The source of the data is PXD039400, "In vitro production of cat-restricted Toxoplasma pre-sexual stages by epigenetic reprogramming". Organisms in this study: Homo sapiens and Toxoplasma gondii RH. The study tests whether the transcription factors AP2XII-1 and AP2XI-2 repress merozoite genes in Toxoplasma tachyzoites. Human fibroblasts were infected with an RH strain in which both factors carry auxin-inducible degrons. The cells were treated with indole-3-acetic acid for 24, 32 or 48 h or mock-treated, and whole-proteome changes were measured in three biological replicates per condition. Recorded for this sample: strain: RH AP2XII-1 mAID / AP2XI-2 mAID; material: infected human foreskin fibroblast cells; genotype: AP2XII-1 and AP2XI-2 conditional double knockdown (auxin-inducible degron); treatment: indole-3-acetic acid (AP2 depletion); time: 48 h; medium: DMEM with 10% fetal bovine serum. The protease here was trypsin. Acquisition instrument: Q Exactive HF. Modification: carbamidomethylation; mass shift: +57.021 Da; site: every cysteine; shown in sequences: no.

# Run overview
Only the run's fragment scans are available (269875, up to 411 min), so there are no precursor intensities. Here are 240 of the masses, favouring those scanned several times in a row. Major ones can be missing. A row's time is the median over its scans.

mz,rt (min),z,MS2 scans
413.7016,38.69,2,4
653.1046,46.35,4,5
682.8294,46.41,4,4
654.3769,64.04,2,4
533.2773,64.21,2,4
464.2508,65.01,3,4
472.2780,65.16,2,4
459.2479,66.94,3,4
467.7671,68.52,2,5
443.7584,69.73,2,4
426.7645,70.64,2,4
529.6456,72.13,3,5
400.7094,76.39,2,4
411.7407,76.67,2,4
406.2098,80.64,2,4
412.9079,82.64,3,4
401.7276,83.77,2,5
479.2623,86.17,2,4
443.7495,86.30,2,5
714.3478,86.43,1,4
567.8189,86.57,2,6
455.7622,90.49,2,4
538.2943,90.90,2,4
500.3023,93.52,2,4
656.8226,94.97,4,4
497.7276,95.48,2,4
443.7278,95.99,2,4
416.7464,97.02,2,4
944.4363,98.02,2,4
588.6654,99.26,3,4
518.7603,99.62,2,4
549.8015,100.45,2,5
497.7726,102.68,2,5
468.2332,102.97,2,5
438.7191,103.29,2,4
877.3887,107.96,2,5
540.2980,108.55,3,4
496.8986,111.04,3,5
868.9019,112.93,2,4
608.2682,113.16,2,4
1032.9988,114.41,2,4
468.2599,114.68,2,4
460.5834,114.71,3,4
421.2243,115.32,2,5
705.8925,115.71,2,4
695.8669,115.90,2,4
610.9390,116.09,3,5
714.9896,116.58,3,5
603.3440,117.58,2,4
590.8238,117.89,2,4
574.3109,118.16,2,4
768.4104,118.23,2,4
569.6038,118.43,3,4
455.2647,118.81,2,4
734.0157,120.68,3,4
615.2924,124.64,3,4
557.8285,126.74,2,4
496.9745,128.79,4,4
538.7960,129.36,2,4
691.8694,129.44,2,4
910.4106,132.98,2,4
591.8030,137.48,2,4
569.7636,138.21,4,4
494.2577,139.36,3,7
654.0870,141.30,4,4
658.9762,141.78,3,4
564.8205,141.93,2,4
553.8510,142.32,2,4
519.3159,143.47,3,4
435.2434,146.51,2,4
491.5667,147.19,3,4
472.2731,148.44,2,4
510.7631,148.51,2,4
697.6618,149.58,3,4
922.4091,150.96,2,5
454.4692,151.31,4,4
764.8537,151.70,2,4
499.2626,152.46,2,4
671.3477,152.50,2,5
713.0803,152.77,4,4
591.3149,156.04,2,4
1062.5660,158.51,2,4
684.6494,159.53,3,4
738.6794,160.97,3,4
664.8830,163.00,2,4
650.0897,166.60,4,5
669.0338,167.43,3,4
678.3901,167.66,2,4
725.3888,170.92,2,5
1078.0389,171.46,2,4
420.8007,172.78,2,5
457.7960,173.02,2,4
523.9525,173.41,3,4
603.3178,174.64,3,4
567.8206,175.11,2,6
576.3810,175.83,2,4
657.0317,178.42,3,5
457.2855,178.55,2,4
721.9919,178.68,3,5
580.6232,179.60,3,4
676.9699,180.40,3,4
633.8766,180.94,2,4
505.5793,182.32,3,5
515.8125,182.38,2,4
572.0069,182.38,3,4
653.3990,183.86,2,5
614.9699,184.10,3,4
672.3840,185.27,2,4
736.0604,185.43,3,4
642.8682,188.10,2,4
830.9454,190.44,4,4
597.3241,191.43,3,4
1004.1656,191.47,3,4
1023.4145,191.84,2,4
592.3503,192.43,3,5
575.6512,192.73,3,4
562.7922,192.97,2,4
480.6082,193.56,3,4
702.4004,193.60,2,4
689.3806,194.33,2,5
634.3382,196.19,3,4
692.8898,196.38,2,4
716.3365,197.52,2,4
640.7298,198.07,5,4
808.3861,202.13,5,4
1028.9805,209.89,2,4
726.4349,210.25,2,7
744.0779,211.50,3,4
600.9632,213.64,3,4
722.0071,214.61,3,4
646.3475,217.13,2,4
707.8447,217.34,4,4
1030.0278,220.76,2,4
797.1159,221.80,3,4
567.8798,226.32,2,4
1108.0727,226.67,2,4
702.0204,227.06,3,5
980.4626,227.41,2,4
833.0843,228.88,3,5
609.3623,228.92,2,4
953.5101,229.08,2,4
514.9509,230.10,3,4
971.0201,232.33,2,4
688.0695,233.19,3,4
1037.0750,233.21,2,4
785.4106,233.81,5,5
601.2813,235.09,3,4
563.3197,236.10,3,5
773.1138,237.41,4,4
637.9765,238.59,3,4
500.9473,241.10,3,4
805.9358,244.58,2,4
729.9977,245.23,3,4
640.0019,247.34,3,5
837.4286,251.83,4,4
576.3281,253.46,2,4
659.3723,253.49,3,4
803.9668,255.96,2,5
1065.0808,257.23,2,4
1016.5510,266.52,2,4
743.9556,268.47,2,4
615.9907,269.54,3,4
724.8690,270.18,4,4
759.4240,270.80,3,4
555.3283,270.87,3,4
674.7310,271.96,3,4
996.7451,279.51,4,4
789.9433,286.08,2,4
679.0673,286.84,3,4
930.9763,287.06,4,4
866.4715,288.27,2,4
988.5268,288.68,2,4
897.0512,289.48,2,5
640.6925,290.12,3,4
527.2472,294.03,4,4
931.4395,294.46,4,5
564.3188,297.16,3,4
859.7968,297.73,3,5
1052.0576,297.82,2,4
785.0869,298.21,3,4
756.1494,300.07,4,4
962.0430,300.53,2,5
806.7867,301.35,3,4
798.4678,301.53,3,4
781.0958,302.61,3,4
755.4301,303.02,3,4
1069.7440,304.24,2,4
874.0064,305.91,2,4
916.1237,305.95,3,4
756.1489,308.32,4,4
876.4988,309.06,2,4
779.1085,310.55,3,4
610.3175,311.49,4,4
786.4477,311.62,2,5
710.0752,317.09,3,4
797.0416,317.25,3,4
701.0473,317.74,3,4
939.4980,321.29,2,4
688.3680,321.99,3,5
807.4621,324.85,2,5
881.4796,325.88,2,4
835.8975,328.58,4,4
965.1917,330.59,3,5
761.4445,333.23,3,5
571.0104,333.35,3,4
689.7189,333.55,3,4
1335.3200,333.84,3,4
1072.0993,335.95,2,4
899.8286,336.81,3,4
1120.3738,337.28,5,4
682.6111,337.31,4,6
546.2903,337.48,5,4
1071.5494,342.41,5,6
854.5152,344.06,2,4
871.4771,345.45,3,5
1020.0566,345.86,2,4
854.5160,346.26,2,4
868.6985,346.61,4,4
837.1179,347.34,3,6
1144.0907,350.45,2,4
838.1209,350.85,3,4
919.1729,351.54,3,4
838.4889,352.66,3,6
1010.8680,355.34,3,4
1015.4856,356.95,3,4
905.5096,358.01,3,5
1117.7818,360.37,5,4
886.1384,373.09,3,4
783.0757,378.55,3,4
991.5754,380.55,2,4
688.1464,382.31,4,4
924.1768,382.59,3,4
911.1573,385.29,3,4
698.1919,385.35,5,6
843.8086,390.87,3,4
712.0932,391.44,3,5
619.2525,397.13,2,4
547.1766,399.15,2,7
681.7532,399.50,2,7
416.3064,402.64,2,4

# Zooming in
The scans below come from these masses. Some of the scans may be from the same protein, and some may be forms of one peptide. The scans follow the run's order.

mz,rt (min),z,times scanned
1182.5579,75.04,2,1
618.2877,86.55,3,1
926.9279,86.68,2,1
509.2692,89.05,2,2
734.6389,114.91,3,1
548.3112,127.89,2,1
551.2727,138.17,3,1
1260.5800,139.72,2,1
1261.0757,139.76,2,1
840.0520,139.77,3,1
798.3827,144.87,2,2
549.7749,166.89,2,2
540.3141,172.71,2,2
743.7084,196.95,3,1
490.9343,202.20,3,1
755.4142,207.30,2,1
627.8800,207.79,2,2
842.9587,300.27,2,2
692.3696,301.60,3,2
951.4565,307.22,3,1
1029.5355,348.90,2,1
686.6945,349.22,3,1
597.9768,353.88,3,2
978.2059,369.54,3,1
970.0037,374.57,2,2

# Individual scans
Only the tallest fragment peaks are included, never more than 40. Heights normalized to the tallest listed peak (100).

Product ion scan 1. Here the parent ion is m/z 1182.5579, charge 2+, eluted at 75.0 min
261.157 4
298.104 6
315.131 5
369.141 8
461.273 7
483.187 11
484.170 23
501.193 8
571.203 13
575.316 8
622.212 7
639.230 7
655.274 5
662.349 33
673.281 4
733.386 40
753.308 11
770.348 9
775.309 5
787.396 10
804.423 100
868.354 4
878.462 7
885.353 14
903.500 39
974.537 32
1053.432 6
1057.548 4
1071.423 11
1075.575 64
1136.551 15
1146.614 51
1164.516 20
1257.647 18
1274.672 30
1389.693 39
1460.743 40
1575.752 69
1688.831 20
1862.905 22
Peak labels: {"261.157": "y(2)", "461.273": "y(4)", "575.316": "y(5)", "662.349": "y(6)", "733.386": "y(7)", "804.423": "y(8)", "903.500": "y(9)", "974.537": "y(10)", "1075.575": "y(11)", "1146.614": "y(12)", "1274.672": "y(13)", "1389.693": "y(14)", "1460.743": "y(15)", "1575.752": "y(16)", "1862.905": "y(19)", "315.131": "b(3)", "501.193": "b(5)", "787.396": "y(8)-NH3", "1257.647": "y(13)-NH3", "298.104": "b(3)-NH3", "369.141": "b(4)-NH3", "483.187": "b(5)-H2O", "484.170": "b(5)-NH3", "571.203": "b(6)-NH3", "885.353": "b(9)-H2O", "1071.423": "b(11)-H2O"}
Proposed peptide: QADADSSLDADQATAVAASNSLNK as its M+1 isotope [99%]
Protein: Putative adenylosuccinate lyase (TGRH88_065980, A0A7J6JW73, Toxoplasma gondii)

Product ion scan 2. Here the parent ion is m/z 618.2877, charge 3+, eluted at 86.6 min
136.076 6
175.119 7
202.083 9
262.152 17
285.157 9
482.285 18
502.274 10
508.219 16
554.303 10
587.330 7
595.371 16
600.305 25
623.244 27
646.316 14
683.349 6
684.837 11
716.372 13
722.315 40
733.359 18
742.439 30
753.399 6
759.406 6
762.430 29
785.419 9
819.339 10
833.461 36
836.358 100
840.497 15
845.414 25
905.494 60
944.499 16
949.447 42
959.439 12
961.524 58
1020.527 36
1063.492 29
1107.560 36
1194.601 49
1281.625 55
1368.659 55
Peak labels: {"175.119": "y(1)", "482.285": "y(4)", "595.371": "y(5)", "742.439": "y(6)", "905.494": "y(7)", "1020.527": "y(8)", "1107.560": "y(9)", "1194.601": "y(10)", "1281.625": "y(11)", "1368.659": "y(12)", "684.837": "y(12)^2", "733.359": "y(13)^2", "202.083": "b(2)", "136.076": "Y immonium"}
Proposed peptide: SNADPSSSSDYFLHVAR [99%]
Protein: Putative adenylosuccinate lyase (TGRH88_065980, A0A7J6JW73, Toxoplasma gondii)

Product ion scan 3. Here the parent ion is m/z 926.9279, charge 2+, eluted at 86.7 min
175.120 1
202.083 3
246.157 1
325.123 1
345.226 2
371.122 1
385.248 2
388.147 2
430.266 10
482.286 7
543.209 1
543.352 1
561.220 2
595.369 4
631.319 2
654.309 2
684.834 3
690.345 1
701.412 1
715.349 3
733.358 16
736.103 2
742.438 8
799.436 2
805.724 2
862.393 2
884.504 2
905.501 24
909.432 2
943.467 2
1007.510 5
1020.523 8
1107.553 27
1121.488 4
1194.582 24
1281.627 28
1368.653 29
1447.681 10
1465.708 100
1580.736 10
Same neutral mass as scan 2, in a different charge state and at about the same time. The peaks in common include scan 2's y(7), y(8), y(9), y(10), y(11), y(12), y(12)^2 and y(13)^2.
Peak labels: {"175.120": "y(1)", "246.157": "y(2)", "345.226": "y(3)", "482.286": "y(4)", "595.369": "y(5)", "742.438": "y(6)", "905.501": "y(7)", "1020.523": "y(8)", "1107.553": "y(9)", "1194.582": "y(10)", "1281.627": "y(11)", "1368.653": "y(12)", "684.834": "y(12)^2", "1465.708": "y(13)", "733.358": "y(13)^2", "1580.736": "y(14)", "202.083": "b(2)", "388.147": "b(4)", "371.122": "b(4)-NH3", "561.220": "internal PSSSSD"}
Proposed peptide: SNADPSSSSDYFLHVAR [99%]
Protein: Putative adenylosuccinate lyase (TGRH88_065980, A0A7J6JW73, Toxoplasma gondii)

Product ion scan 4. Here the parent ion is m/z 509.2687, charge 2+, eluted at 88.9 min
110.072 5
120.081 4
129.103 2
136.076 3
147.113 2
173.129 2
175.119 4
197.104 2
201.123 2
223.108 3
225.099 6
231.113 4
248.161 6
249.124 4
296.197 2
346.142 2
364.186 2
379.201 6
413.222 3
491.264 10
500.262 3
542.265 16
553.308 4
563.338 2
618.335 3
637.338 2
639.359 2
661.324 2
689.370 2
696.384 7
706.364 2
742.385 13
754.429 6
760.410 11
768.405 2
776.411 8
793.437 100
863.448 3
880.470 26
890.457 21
Peak labels: {"175.119": "y(1)", "639.359": "y(5)", "696.384": "y(6)", "793.437": "y(7)", "880.470": "y(8)", "225.099": "b(2)", "776.411": "y(7)-NH3", "863.448": "y(8)-NH3", "197.104": "a(2)", "500.262": "prec-H2O^2", "110.072": "H immonium", "120.081": "F immonium"}
Proposed peptide: HSPGFFGLR [99%]
Protein: Putative adenylosuccinate lyase (TGRH88_065980, A0A7J6JW73, Toxoplasma gondii)

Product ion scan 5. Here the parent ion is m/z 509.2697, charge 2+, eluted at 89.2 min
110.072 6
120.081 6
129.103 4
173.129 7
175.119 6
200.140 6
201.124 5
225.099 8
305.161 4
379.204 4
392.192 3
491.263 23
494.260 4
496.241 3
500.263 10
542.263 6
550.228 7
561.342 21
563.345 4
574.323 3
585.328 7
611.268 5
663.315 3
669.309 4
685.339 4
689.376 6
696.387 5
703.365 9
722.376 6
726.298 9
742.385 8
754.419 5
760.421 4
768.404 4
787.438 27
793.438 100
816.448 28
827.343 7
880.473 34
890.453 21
Same precursor as scan 4 and at about the same time. Recurring here: scan 4's b(2), y(1), y(6), y(7) and y(8).
Peak labels: {"175.119": "y(1)", "696.387": "y(6)", "793.438": "y(7)", "880.473": "y(8)", "225.099": "b(2)", "500.263": "prec-H2O^2", "110.072": "H immonium", "120.081": "F immonium"}
Proposed peptide: HSPGFFGLR [95%]
Protein: Putative adenylosuccinate lyase (TGRH88_065980, A0A7J6JW73, Toxoplasma gondii)

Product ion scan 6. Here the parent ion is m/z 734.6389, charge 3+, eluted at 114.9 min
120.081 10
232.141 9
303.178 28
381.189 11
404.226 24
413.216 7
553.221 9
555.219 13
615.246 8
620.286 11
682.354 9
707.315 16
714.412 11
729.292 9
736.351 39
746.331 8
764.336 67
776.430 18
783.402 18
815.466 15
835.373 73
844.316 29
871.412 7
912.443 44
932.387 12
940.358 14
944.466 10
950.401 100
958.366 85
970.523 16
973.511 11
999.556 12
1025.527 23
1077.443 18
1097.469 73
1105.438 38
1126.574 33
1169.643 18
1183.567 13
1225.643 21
Peak labels: {"232.141": "y(2)", "620.286": "y(5)", "707.315": "y(6)", "764.336": "y(7)", "835.373": "y(8)", "950.401": "y(9)", "1097.469": "y(10)", "615.246": "b(6)", "729.292": "b(8)", "844.316": "b(9)", "958.366": "b(10)", "1105.438": "b(11)", "553.221": "b(11)^2", "746.331": "y(7)-H2O", "932.387": "y(9)-H2O", "940.358": "b(10)-H2O", "1077.443": "a(11)", "120.081": "F immonium"}
Proposed peptide: HAFDGSGGDNFFDAGSCIDGR [99%]
Protein: Putative adenylosuccinate lyase (TGRH88_065980, A0A7J6JW73, Toxoplasma gondii)
Likely co-fragmented peptide: EIVTLETYGSLSR, 2+, precursor 734.39. Ions: y(6) 682.354, y(7) 783.402, y(8) 912.443, y(9) 1025.527, y(10) 1126.574, y(11) 1225.643

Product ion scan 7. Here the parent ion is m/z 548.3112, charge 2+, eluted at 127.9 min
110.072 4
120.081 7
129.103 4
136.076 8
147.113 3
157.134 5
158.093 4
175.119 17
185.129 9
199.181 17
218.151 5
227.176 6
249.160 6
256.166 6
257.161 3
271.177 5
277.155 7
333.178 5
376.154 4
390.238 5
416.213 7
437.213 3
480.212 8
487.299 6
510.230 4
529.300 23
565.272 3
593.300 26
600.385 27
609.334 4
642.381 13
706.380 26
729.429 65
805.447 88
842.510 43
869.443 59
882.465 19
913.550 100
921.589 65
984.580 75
Peak labels: {"147.113": "y(1)", "218.151": "y(2)", "333.178": "y(3)", "480.212": "y(4)", "593.300": "y(5)", "706.380": "y(6)", "869.443": "y(7)", "227.176": "b(2)", "390.238": "b(3)", "129.103": "y(1)-H2O", "416.213": "y(4)-CH4SO", "529.300": "y(5)-CH4SO", "642.381": "y(6)-CH4SO", "805.447": "y(7)-CH4SO", "199.181": "a(2)", "376.154": "internal LM(ox)D", "136.076": "Y immonium"}
Proposed peptide: LIYLLM(ox)DAK [99%]
Protein: Putative adenylosuccinate lyase (TGRH88_065980, A0A7J6JW73, Toxoplasma gondii)

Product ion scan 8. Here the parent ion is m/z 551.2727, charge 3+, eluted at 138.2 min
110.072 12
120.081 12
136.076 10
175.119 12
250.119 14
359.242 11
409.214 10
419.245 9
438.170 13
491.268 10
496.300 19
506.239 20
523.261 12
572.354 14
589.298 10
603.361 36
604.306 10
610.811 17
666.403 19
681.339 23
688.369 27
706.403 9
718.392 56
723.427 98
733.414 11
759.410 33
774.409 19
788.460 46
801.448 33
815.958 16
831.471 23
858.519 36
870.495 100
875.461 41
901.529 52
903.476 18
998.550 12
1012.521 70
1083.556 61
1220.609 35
Peak labels: {"175.119": "y(1)", "359.242": "y(3)", "496.300": "y(4)", "666.403": "y(6)", "723.427": "y(7)", "870.495": "y(8)", "998.550": "y(9)", "706.403": "y(7)-NH3", "491.268": "y(9)-NH3^2", "250.119": "a(2)", "110.072": "H immonium", "120.081": "F immonium", "136.076": "Y immonium"}
Proposed peptide: NYFDNQFGGLHALR [99%]
Protein: Putative adenylosuccinate lyase (TGRH88_065980, A0A7J6JW73, Toxoplasma gondii)

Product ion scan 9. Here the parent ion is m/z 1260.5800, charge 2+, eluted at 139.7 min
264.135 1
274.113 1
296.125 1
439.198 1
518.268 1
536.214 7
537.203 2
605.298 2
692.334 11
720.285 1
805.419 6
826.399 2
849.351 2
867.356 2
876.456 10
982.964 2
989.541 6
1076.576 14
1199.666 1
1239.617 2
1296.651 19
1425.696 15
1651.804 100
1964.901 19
Peak labels: {"518.268": "y(6)", "605.298": "y(7)", "692.334": "y(8)", "805.419": "y(9)", "876.456": "y(10)", "989.541": "y(11)", "1076.576": "y(12)", "1239.617": "y(13)", "1296.651": "y(14)", "1425.696": "y(15)", "1651.804": "y(17)", "826.399": "y(17)^2", "1964.901": "y(20)", "982.964": "y(20)^2", "439.198": "b(3)", "867.356": "b(7)", "536.214": "b(4)-H2O", "537.203": "b(4)-NH3", "849.351": "b(7)-H2O", "264.135": "a(2)"}
Proposed peptide: QYFDPSEPEEGYSLAISSGTGGAR as its M+2 isotope [99%]
Protein: Putative adenylosuccinate lyase (TGRH88_065980, A0A7J6JW73, Toxoplasma gondii)

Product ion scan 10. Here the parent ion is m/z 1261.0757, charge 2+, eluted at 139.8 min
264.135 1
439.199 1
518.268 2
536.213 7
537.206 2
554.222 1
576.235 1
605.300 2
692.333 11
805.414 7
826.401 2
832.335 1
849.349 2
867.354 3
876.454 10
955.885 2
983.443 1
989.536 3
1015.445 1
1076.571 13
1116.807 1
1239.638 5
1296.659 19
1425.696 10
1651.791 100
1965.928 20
Peak labels: {"518.268": "y(6)", "605.300": "y(7)", "692.333": "y(8)", "805.414": "y(9)", "876.454": "y(10)", "989.536": "y(11)", "1076.571": "y(12)", "1239.638": "y(13)", "1296.659": "y(14)", "1425.696": "y(15)", "1651.791": "y(17)", "826.401": "y(17)^2", "439.199": "b(3)", "554.222": "b(4)", "867.354": "b(7)", "536.213": "b(4)-H2O", "849.349": "b(7)-H2O", "264.135": "a(2)"}
Proposed peptide: QYFDPSEPEEGYSLAISSGTGGAR as its M+3 isotope [99%]
Protein: Putative adenylosuccinate lyase (TGRH88_065980, A0A7J6JW73, Toxoplasma gondii)

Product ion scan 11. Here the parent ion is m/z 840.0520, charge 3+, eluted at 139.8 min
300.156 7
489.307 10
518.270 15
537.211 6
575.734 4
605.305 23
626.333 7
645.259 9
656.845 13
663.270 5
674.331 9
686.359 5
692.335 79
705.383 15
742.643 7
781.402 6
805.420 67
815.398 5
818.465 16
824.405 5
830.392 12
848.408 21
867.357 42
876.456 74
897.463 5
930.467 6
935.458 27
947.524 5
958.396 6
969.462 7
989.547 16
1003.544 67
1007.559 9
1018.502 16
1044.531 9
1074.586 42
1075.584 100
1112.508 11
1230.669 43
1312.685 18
Peak labels: {"518.270": "y(6)", "605.305": "y(7)", "692.335": "y(8)", "805.420": "y(9)", "876.456": "y(10)", "989.547": "y(11)", "867.357": "b(7)"}
Proposed peptide: QYFDPSEPEEGYSLAISSGTGGAR [90%]
Protein: Putative adenylosuccinate lyase (TGRH88_065980, A0A7J6JW73, Toxoplasma gondii)

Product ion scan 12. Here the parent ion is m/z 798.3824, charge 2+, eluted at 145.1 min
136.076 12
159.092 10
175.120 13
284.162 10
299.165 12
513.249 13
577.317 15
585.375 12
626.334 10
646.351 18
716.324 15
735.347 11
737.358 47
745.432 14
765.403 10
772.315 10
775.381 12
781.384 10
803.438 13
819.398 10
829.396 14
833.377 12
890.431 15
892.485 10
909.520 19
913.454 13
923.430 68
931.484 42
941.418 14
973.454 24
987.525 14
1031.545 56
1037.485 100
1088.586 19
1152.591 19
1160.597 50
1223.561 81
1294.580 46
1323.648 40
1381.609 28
Peak labels: {"577.317": "y(5)", "737.358": "y(6)", "923.430": "y(7)", "1037.485": "y(8)", "1223.561": "y(9)", "1294.580": "y(10)", "1381.609": "y(11)", "284.162": "b(3)-H2O", "159.092": "W immonium"}
Proposed peptide: LTSAWNWCSTIEK [99%]
Protein: Putative adenylosuccinate lyase (TGRH88_065980, A0A7J6JW73, Toxoplasma gondii)

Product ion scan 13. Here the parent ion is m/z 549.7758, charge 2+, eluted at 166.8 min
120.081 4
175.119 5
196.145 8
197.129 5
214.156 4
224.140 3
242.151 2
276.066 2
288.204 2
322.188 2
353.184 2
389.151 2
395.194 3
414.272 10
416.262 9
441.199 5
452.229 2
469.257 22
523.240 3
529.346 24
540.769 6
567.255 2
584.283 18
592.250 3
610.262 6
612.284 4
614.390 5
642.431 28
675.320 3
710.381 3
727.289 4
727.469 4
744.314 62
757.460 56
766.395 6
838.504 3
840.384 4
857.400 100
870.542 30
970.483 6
Peak labels: {"175.119": "y(1)", "322.188": "y(2)", "469.257": "y(3)", "584.283": "y(4)", "744.314": "y(5)", "857.400": "y(6)", "970.483": "y(7)", "242.151": "b(2)", "452.229": "y(3)-NH3", "567.255": "y(4)-NH3", "727.289": "y(5)-NH3", "224.140": "b(2)-H2O", "612.284": "b(5)-H2O", "214.156": "a(2)", "540.769": "prec-H2O^2", "276.066": "internal CD", "389.151": "internal LCD", "120.081": "F immonium"}
Proposed peptide: QILCDFFR [99%]
Protein: Putative adenylosuccinate lyase (TGRH88_065980, A0A7J6JW73, Toxoplasma gondii)

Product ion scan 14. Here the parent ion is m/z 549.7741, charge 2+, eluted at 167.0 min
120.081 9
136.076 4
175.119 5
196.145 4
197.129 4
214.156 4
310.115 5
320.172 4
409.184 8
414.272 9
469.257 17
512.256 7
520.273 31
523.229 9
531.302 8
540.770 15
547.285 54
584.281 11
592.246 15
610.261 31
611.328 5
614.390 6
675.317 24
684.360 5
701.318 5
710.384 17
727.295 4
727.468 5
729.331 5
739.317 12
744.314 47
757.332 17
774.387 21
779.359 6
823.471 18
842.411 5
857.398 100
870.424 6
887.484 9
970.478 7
The same precursor as scan 13 and at about the same time. The peaks in common include scan 13's y(1), y(3), y(4), y(5), y(6) and y(7).
Peak labels: {"175.119": "y(1)", "469.257": "y(3)", "584.281": "y(4)", "744.314": "y(5)", "857.398": "y(6)", "970.478": "y(7)", "727.295": "y(5)-NH3", "214.156": "a(2)", "540.770": "prec-H2O^2", "120.081": "F immonium"}
Proposed peptide: QILCDFFR [99%]
Protein: Putative adenylosuccinate lyase (TGRH88_065980, A0A7J6JW73, Toxoplasma gondii)

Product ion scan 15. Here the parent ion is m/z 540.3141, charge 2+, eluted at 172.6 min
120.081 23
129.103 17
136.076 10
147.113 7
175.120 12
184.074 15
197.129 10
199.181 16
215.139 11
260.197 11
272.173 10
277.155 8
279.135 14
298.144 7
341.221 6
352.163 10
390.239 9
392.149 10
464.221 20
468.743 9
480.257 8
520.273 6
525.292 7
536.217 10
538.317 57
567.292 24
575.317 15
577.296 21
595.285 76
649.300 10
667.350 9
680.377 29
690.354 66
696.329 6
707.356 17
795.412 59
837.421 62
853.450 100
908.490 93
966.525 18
Against scan 7, this peptide measures about 15.99 Da lighter. Shared peaks include that scan's b(3) and y(1). Shifted by that mass: scan 7's y(4) to 464.221, y(5) to 577.296, y(7) to 853.450.
Peak labels: {"147.113": "y(1)", "464.221": "y(4)", "577.296": "y(5)", "853.450": "y(7)", "966.525": "y(8)", "390.239": "b(3)", "129.103": "y(1)-H2O", "199.181": "a(2)", "136.076": "Y immonium"}
Proposed peptide: LIYLLMDAK [99%]
Protein: Putative adenylosuccinate lyase (TGRH88_065980, A0A7J6JW73, Toxoplasma gondii)

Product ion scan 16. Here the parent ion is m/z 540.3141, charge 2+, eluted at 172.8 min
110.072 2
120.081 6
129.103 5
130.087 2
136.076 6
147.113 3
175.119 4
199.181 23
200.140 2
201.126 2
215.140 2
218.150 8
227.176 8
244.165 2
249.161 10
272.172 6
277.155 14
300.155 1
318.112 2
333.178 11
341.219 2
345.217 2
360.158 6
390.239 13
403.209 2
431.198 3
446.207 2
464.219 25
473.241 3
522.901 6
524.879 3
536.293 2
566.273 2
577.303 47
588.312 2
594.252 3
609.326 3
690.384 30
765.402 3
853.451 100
The same precursor as scan 15 and at about the same time. The peaks in common include that scan's b(3), y(1), y(4), y(5) and y(7).
Peak labels: {"147.113": "y(1)", "218.150": "y(2)", "333.178": "y(3)", "464.219": "y(4)", "577.303": "y(5)", "690.384": "y(6)", "853.451": "y(7)", "227.176": "b(2)", "390.239": "b(3)", "129.103": "y(1)-H2O", "130.087": "y(1)-NH3", "200.140": "y(2)-H2O", "201.126": "y(2)-NH3", "446.207": "y(4)-H2O", "199.181": "a(2)", "249.161": "internal IY-CO", "277.155": "internal IY", "318.112": "internal MDA", "360.158": "internal LMD", "431.198": "internal LMDA", "473.241": "internal LLMD", "136.076": "Y immonium"}
Proposed peptide: LIYLLMDAK [99%]
Protein: Putative adenylosuccinate lyase (TGRH88_065980, A0A7J6JW73, Toxoplasma gondii)

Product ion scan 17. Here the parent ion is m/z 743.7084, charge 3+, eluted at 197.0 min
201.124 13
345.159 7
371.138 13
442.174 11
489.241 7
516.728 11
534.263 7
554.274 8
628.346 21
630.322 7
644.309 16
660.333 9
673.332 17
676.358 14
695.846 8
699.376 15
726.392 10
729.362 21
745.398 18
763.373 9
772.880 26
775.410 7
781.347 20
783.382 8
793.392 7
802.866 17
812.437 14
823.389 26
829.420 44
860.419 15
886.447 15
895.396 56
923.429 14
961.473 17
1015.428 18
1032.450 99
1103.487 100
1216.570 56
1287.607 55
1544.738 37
Peak labels: {"489.241": "y(4)", "781.347": "y(6)", "895.396": "y(7)", "1032.450": "y(8)", "516.728": "y(8)^2", "1103.487": "y(9)", "1216.570": "y(10)", "1287.607": "y(11)", "644.309": "y(11)^2", "729.362": "y(13)^2", "1544.738": "y(14)", "772.880": "y(14)^2", "829.420": "b(8)", "1015.428": "y(8)-NH3", "371.138": "b(3)-NH3", "442.174": "b(4)-NH3", "554.274": "b(5)-H2O", "201.124": "internal LS", "345.159": "internal CAI"}
Proposed peptide: QVCAILSGLALAHNYEEGQR [99%]
Protein: Putative adenylosuccinate lyase (TGRH88_065980, A0A7J6JW73, Toxoplasma gondii)

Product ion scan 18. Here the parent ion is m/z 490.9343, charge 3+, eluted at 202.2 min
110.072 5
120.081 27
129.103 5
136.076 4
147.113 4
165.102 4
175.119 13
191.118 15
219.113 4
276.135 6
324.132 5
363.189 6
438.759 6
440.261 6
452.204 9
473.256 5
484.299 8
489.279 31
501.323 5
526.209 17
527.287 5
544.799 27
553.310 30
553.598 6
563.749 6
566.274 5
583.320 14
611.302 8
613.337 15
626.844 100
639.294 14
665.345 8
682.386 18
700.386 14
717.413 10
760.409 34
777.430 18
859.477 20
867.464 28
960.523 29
Peak labels: {"175.119": "y(1)", "501.323": "y(4)", "777.430": "y(6)", "438.759": "y(7)^2", "489.279": "y(8)^2", "553.310": "y(9)^2", "626.844": "y(10)^2", "700.386": "y(11)^2", "219.113": "b(2)", "484.299": "y(4)-NH3", "613.337": "y(5)-NH3", "760.409": "y(6)-NH3", "859.477": "y(7)-NH3", "960.523": "y(8)-NH3", "544.799": "y(9)-NH3^2", "191.118": "a(2)", "276.135": "internal FQ", "120.081": "F immonium"}
Proposed peptide: AFFQTVFEIGRR [99%]
Protein: Putative adenylosuccinate lyase (TGRH88_065980, A0A7J6JW73, Toxoplasma gondii)

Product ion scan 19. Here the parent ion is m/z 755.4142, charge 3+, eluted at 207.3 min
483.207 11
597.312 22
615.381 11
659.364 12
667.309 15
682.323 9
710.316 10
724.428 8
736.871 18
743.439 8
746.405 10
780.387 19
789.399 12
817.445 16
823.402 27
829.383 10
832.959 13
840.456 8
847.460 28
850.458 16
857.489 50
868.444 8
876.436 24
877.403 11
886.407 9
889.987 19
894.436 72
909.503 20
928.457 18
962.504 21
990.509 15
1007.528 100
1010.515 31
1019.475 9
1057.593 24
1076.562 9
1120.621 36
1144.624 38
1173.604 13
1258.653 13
Peak labels: {"615.381": "y(5)", "743.439": "y(6)", "857.489": "y(7)", "1057.593": "y(9)", "1144.624": "y(10)", "710.316": "b(6)", "823.402": "b(7)", "894.436": "b(8)", "1007.528": "b(9)", "1120.621": "b(10)", "840.456": "y(7)-NH3", "876.436": "b(8)-H2O", "877.403": "b(8)-NH3", "990.509": "b(9)-NH3", "682.323": "a(6)"}
Proposed peptide: NLSEEHIAILSSLNQNQLLK [90%]
Protein: Putative adenylosuccinate lyase (TGRH88_065980, A0A7J6JW73, Toxoplasma gondii)

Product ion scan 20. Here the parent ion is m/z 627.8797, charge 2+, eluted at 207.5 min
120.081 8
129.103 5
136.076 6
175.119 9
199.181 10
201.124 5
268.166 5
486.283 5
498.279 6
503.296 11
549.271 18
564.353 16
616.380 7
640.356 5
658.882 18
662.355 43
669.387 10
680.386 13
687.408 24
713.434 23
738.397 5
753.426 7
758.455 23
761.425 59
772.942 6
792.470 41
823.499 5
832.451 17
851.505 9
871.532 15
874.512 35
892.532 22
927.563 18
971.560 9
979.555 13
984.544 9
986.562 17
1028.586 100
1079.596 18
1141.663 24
Peak labels: {"549.271": "y(4)", "662.355": "y(5)", "761.425": "y(6)", "874.512": "y(7)", "971.560": "y(8)", "486.283": "y(8)^2", "1028.586": "y(9)", "1141.663": "y(10)", "129.103": "y(1)-H2O", "199.181": "a(2)", "268.166": "internal LGP"}
Proposed peptide: ILGPLVLCLEK [99%]
Protein: Putative adenylosuccinate lyase (TGRH88_065980, A0A7J6JW73, Toxoplasma gondii)

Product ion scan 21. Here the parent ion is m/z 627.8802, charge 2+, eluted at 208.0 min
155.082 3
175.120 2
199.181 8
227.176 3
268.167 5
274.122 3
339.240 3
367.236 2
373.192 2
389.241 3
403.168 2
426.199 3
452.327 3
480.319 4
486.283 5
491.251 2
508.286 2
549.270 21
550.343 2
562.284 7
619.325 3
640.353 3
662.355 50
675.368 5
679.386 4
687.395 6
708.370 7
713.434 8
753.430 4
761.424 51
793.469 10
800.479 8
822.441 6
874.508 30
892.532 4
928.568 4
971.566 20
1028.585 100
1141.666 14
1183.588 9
The same precursor as scan 20. The peaks in common include that scan's y(4), y(5), y(6), y(7), y(8), y(8)^2, y(9) and y(10).
Peak labels: {"389.241": "y(3)", "549.270": "y(4)", "662.355": "y(5)", "761.424": "y(6)", "874.508": "y(7)", "971.566": "y(8)", "486.283": "y(8)^2", "1028.585": "y(9)", "1141.666": "y(10)", "227.176": "b(2)", "199.181": "a(2)", "155.082": "internal GP", "268.167": "internal LGP", "274.122": "internal LC", "367.236": "internal GPLV", "373.192": "internal VLC", "403.168": "internal CLE"}
Proposed peptide: ILGPLVLCLEK [99%]
Protein: Putative adenylosuccinate lyase (TGRH88_065980, A0A7J6JW73, Toxoplasma gondii)

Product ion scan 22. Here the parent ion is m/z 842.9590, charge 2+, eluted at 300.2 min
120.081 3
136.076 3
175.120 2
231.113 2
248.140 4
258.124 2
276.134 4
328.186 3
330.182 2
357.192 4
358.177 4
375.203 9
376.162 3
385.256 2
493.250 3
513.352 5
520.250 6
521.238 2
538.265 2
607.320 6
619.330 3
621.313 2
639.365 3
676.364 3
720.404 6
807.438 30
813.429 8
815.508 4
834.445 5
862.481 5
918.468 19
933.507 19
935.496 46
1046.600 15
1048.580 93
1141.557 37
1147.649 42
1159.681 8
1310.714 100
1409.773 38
Peak labels: {"175.120": "y(1)", "607.320": "y(4)", "720.404": "y(5)", "807.438": "y(6)", "935.496": "y(7)", "1048.580": "y(8)", "1147.649": "y(9)", "1310.714": "y(10)", "1409.773": "y(11)", "276.134": "b(2)", "375.203": "b(3)", "538.265": "b(4)", "376.162": "y(2)-NH3", "918.468": "y(7)-NH3", "258.124": "b(2)-H2O", "357.192": "b(3)-H2O", "358.177": "b(3)-NH3", "521.238": "b(4)-NH3", "619.330": "b(5)-H2O", "248.140": "a(2)", "834.445": "prec-NH3^2", "120.081": "F immonium", "136.076": "Y immonium"}
Proposed peptide: QFVYVLQSLTLW(diox)R [90%]
Protein: Putative adenylosuccinate lyase (TGRH88_065980, A0A7J6JW73, Toxoplasma gondii)

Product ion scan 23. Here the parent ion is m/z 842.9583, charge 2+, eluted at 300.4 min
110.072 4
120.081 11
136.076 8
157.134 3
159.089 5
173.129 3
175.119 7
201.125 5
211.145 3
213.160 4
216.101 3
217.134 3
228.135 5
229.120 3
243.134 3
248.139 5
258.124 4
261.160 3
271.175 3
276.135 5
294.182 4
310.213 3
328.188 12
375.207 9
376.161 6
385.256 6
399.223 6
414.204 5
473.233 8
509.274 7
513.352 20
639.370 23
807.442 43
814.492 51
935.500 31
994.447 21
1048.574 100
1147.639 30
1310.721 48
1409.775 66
Same precursor as scan 22 and at about the same time. Shared peaks include scan 22's b(3), y(1), y(6), y(7), y(8), y(9), y(10) and y(11).
Peak labels: {"175.119": "y(1)", "807.442": "y(6)", "935.500": "y(7)", "1048.574": "y(8)", "1147.639": "y(9)", "1310.721": "y(10)", "1409.775": "y(11)", "276.135": "b(2)", "375.207": "b(3)", "376.161": "y(2)-NH3", "258.124": "b(2)-H2O", "248.139": "a(2)", "173.129": "internal SL-CO", "201.125": "internal SL", "213.160": "internal VL", "509.274": "internal FVYV", "120.081": "F immonium", "136.076": "Y immonium"}
Proposed peptide: QFVYVLQSLTLW(diox)R [90%]
Protein: Putative adenylosuccinate lyase (TGRH88_065980, A0A7J6JW73, Toxoplasma gondii)

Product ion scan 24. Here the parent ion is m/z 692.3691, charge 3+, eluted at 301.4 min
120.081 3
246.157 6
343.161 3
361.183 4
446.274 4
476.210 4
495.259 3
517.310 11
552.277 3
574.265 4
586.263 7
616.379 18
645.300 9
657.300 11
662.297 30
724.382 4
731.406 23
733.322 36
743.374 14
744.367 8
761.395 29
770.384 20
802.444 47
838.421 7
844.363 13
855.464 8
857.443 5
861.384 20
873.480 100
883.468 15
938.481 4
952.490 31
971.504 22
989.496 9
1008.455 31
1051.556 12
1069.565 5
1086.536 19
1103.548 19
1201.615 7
Peak labels: {"446.274": "y(4)", "517.310": "y(5)", "616.379": "y(6)", "731.406": "y(7)", "802.444": "y(8)", "873.480": "y(9)", "1201.615": "y(12)", "761.395": "b(7)", "495.259": "b(9)^2", "1103.548": "b(10)", "552.277": "b(10)^2", "855.464": "y(9)-H2O", "1069.565": "y(11)-NH3", "574.265": "b(5)-NH3", "645.300": "b(6)-NH3", "744.367": "b(7)-NH3", "971.504": "b(9)-H2O", "343.161": "internal LDN"}
Proposed peptide: QHPLDAVLDNVAADVAATVR [99%]
Protein: Putative adenylosuccinate lyase (TGRH88_065980, A0A7J6JW73, Toxoplasma gondii)

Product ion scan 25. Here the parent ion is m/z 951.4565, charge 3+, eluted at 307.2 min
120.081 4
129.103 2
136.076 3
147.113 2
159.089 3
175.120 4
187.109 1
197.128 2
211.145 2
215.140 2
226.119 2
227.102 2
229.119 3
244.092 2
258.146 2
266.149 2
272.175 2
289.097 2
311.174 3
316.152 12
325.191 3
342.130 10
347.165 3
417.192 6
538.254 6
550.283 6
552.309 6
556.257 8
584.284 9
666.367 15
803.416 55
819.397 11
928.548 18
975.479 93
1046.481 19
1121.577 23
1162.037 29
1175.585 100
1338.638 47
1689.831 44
Peak labels: {"175.120": "y(1)", "552.309": "y(4)", "666.367": "y(5)", "803.416": "y(6)", "975.479": "y(8)", "1175.585": "y(10)", "1338.638": "y(11)", "1162.037": "y(19)^2", "316.152": "b(3)", "197.128": "internal LT-H2O", "215.140": "internal LT", "229.119": "internal DL", "258.146": "internal SLG", "289.097": "internal QC", "342.130": "internal PDE", "136.076": "Y immonium"}
Proposed peptide: SDLLTPDEIEQCLYSLGDHNTYLR [90%]
Protein: Putative adenylosuccinate lyase (TGRH88_065980, A0A7J6JW73, Toxoplasma gondii)

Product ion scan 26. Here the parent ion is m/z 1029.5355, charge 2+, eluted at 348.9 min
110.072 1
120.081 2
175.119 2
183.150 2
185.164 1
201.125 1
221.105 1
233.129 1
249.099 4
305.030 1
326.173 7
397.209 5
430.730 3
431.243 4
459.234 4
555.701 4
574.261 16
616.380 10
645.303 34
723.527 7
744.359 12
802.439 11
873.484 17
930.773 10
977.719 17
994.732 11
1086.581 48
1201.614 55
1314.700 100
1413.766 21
Against scan 24, this peptide measures about 17.03 Da lighter. Shared peaks include scan 24's y(6), y(8), y(9) and y(12). Moved by the same mass: scan 24's b(7) to 744.359.
Peak labels: {"175.119": "y(1)", "616.380": "y(6)", "802.439": "y(8)", "873.484": "y(9)", "1086.581": "y(11)", "1201.614": "y(12)", "1314.700": "y(13)", "1413.766": "y(14)", "249.099": "b(2)", "459.234": "b(4)", "574.261": "b(5)", "645.303": "b(6)", "744.359": "b(7)", "221.105": "a(2)", "431.243": "a(4)", "201.125": "internal TV", "326.173": "internal PLD", "397.209": "internal PLDA", "110.072": "H immonium"}
Proposed peptide: (pyro)-QHPLDAVLDNVAADVAATVR [99%]
Protein: Putative adenylosuccinate lyase (TGRH88_065980, A0A7J6JW73, Toxoplasma gondii)

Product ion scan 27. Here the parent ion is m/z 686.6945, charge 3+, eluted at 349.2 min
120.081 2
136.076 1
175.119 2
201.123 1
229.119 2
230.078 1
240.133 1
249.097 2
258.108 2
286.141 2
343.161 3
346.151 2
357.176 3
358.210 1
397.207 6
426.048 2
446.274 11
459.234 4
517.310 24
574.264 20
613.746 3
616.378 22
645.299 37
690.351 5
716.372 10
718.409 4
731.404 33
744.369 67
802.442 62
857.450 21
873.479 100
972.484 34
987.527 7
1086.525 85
Same neutral mass as scan 26, at another charge and at about the same time. Shared peaks include that scan's b(4), b(5), b(6), b(7), y(1), y(6), y(8) and y(9).
Peak labels: {"175.119": "y(1)", "446.274": "y(4)", "517.310": "y(5)", "616.378": "y(6)", "731.404": "y(7)", "802.442": "y(8)", "873.479": "y(9)", "249.097": "b(2)", "346.151": "b(3)", "459.234": "b(4)", "574.264": "b(5)", "645.299": "b(6)", "744.369": "b(7)", "857.450": "b(8)", "972.484": "b(9)", "1086.525": "b(10)", "358.210": "y(3)-NH3", "716.372": "a(7)", "201.123": "internal TV", "229.119": "internal LD", "230.078": "internal DN", "258.108": "internal AAD", "286.141": "internal DAV", "343.161": "internal LDN", "357.176": "internal VAAD", "397.207": "internal PLDA"}
Proposed peptide: (pyro)-QHPLDAVLDNVAADVAATVR [99%]
Protein: Putative adenylosuccinate lyase (TGRH88_065980, A0A7J6JW73, Toxoplasma gondii)

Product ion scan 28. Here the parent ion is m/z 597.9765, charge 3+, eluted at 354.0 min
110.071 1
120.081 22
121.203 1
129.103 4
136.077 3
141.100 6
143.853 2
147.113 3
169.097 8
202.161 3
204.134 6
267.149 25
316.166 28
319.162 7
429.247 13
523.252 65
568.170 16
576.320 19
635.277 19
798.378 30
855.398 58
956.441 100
Peak labels: {"147.113": "y(1)", "204.134": "y(2)", "319.162": "y(3)", "523.252": "y(5)", "798.378": "y(7)", "855.398": "y(8)", "956.441": "y(9)", "129.103": "y(1)-H2O", "267.149": "a(2)", "169.097": "internal PA", "316.166": "internal FPA", "429.247": "internal PAFL", "120.081": "F immonium"}
Proposed peptide: FFPAFLLTGFQGFDGK [90%]
Protein: Putative adenylosuccinate lyase (TGRH88_065980, A0A7J6JW73, Toxoplasma gondii)

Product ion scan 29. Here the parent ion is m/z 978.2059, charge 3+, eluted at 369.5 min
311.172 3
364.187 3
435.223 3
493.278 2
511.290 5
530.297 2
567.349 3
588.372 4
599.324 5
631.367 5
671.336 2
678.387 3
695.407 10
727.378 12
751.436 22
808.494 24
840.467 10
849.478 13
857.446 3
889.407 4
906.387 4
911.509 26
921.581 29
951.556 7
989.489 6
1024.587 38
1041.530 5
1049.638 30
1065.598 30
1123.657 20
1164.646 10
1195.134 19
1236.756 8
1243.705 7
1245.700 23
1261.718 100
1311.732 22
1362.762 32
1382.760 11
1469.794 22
Peak labels: {"588.372": "y(6)", "751.436": "y(7)", "951.556": "y(9)", "1065.598": "y(10)", "1261.718": "y(12)", "631.367": "y(12)^2", "1362.762": "y(13)", "567.349": "b(5)", "695.407": "b(6)", "808.494": "b(7)", "921.581": "b(8)", "1049.638": "b(9)", "1311.732": "b(11)", "1243.705": "y(12)-H2O", "678.387": "b(6)-NH3", "727.378": "b(12)-H2O^2", "311.172": "internal PVN", "364.187": "internal TVY", "511.290": "internal PVNTV"}
Proposed peptide: KPEVLQLLQFDCVTPVNTVYSLLAGK [99%]
Protein: Putative adenylosuccinate lyase (TGRH88_065980, A0A7J6JW73, Toxoplasma gondii)

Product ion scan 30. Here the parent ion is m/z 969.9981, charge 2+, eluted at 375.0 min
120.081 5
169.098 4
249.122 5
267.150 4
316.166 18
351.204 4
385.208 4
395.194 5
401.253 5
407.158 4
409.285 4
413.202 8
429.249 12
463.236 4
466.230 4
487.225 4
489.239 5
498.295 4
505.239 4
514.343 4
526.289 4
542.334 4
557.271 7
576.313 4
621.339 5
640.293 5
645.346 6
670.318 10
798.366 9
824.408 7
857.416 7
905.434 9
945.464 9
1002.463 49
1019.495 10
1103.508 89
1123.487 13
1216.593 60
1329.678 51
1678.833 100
Against scan 28, the neutral mass is about 147.07 Da heavier. Shifted by that mass: that scan's y(2) to 351.204 (y(3) here), y(3) to 466.230 (y(4) here), y(5) to 670.318 (y(6) here), y(7) to 945.464 (y(8) here), y(8) to 1002.463 (y(9) here).
Peak labels: {"351.204": "y(3)", "466.230": "y(4)", "670.318": "y(6)", "798.366": "y(7)", "945.464": "y(8)", "1002.463": "y(9)", "1103.508": "y(10)", "1216.593": "y(11)", "1329.678": "y(12)", "463.236": "b(4)", "267.150": "a(2)", "169.098": "internal PA", "316.166": "internal FPA", "429.249": "internal PAFL", "542.334": "internal PAFLL", "120.081": "F immonium"}
Proposed peptide: FFPAFLLTGFQGFDGKF [99%]
Protein: Putative adenylosuccinate lyase (TGRH88_065980, A0A7J6JW73, Toxoplasma gondii)

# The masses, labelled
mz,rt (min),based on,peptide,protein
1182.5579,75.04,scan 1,QADADSSLDADQATAVAASNSLNK as its M+1 isotope,Putative adenylosuccinate lyase (A0A7J6JW73)
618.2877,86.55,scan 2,SNADPSSSSDYFLHVAR,Putative adenylosuccinate lyase (A0A7J6JW73)
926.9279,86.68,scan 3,SNADPSSSSDYFLHVAR,Putative adenylosuccinate lyase (A0A7J6JW73)
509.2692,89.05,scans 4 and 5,HSPGFFGLR,Putative adenylosuccinate lyase (A0A7J6JW73)
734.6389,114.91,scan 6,HAFDGSGGDNFFDAGSCIDGR,Putative adenylosuccinate lyase (A0A7J6JW73)
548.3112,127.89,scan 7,LIYLLM(ox)DAK,Putative adenylosuccinate lyase (A0A7J6JW73)
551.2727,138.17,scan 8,NYFDNQFGGLHALR,Putative adenylosuccinate lyase (A0A7J6JW73)
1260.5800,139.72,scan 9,QYFDPSEPEEGYSLAISSGTGGAR as its M+2 isotope,Putative adenylosuccinate lyase (A0A7J6JW73)
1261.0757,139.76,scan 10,QYFDPSEPEEGYSLAISSGTGGAR as its M+3 isotope,Putative adenylosuccinate lyase (A0A7J6JW73)
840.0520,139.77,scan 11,QYFDPSEPEEGYSLAISSGTGGAR,Putative adenylosuccinate lyase (A0A7J6JW73)
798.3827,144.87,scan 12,LTSAWNWCSTIEK,Putative adenylosuccinate lyase (A0A7J6JW73)
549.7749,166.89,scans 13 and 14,QILCDFFR,Putative adenylosuccinate lyase (A0A7J6JW73)
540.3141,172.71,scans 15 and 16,LIYLLMDAK,Putative adenylosuccinate lyase (A0A7J6JW73)
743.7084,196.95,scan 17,QVCAILSGLALAHNYEEGQR,Putative adenylosuccinate lyase (A0A7J6JW73)
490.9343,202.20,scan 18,AFFQTVFEIGRR,Putative adenylosuccinate lyase (A0A7J6JW73)
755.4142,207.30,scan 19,NLSEEHIAILSSLNQNQLLK,Putative adenylosuccinate lyase (A0A7J6JW73)
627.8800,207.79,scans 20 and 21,ILGPLVLCLEK,Putative adenylosuccinate lyase (A0A7J6JW73)
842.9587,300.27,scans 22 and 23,QFVYVLQSLTLW(diox)R,Putative adenylosuccinate lyase (A0A7J6JW73)
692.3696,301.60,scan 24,QHPLDAVLDNVAADVAATVR,Putative adenylosuccinate lyase (A0A7J6JW73)
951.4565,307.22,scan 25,SDLLTPDEIEQCLYSLGDHNTYLR,Putative adenylosuccinate lyase (A0A7J6JW73)
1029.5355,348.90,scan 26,(pyro)-QHPLDAVLDNVAADVAATVR,Putative adenylosuccinate lyase (A0A7J6JW73)
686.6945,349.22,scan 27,(pyro)-QHPLDAVLDNVAADVAATVR,Putative adenylosuccinate lyase (A0A7J6JW73)
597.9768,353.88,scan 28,FFPAFLLTGFQGFDGK,Putative adenylosuccinate lyase (A0A7J6JW73)
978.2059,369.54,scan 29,KPEVLQLLQFDCVTPVNTVYSLLAGK,Putative adenylosuccinate lyase (A0A7J6JW73)
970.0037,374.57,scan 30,FFPAFLLTGFQGFDGKF,Putative adenylosuccinate lyase (A0A7J6JW73)

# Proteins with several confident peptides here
- Scans 1, 2, 3, 4, 5, 6, 7, 8, 9, 10, 11, 12, 13, 14, 15, 16, 17, 18, 19, 20, 21, 22, 23, 24, 25, 26, 27, 28, 29 and 30: 19 peptides of Putative adenylosuccinate lyase (TGRH88_065980, A0A7J6JW73, Toxoplasma gondii). These scans cover residues 72-91, 100-119, 127-167, 215-234, 246-257, 273-307, 362-370, 394-417, 432-455, 463-475, 564-574, 587-600, 602-643 and 646-662 of its 662 residues.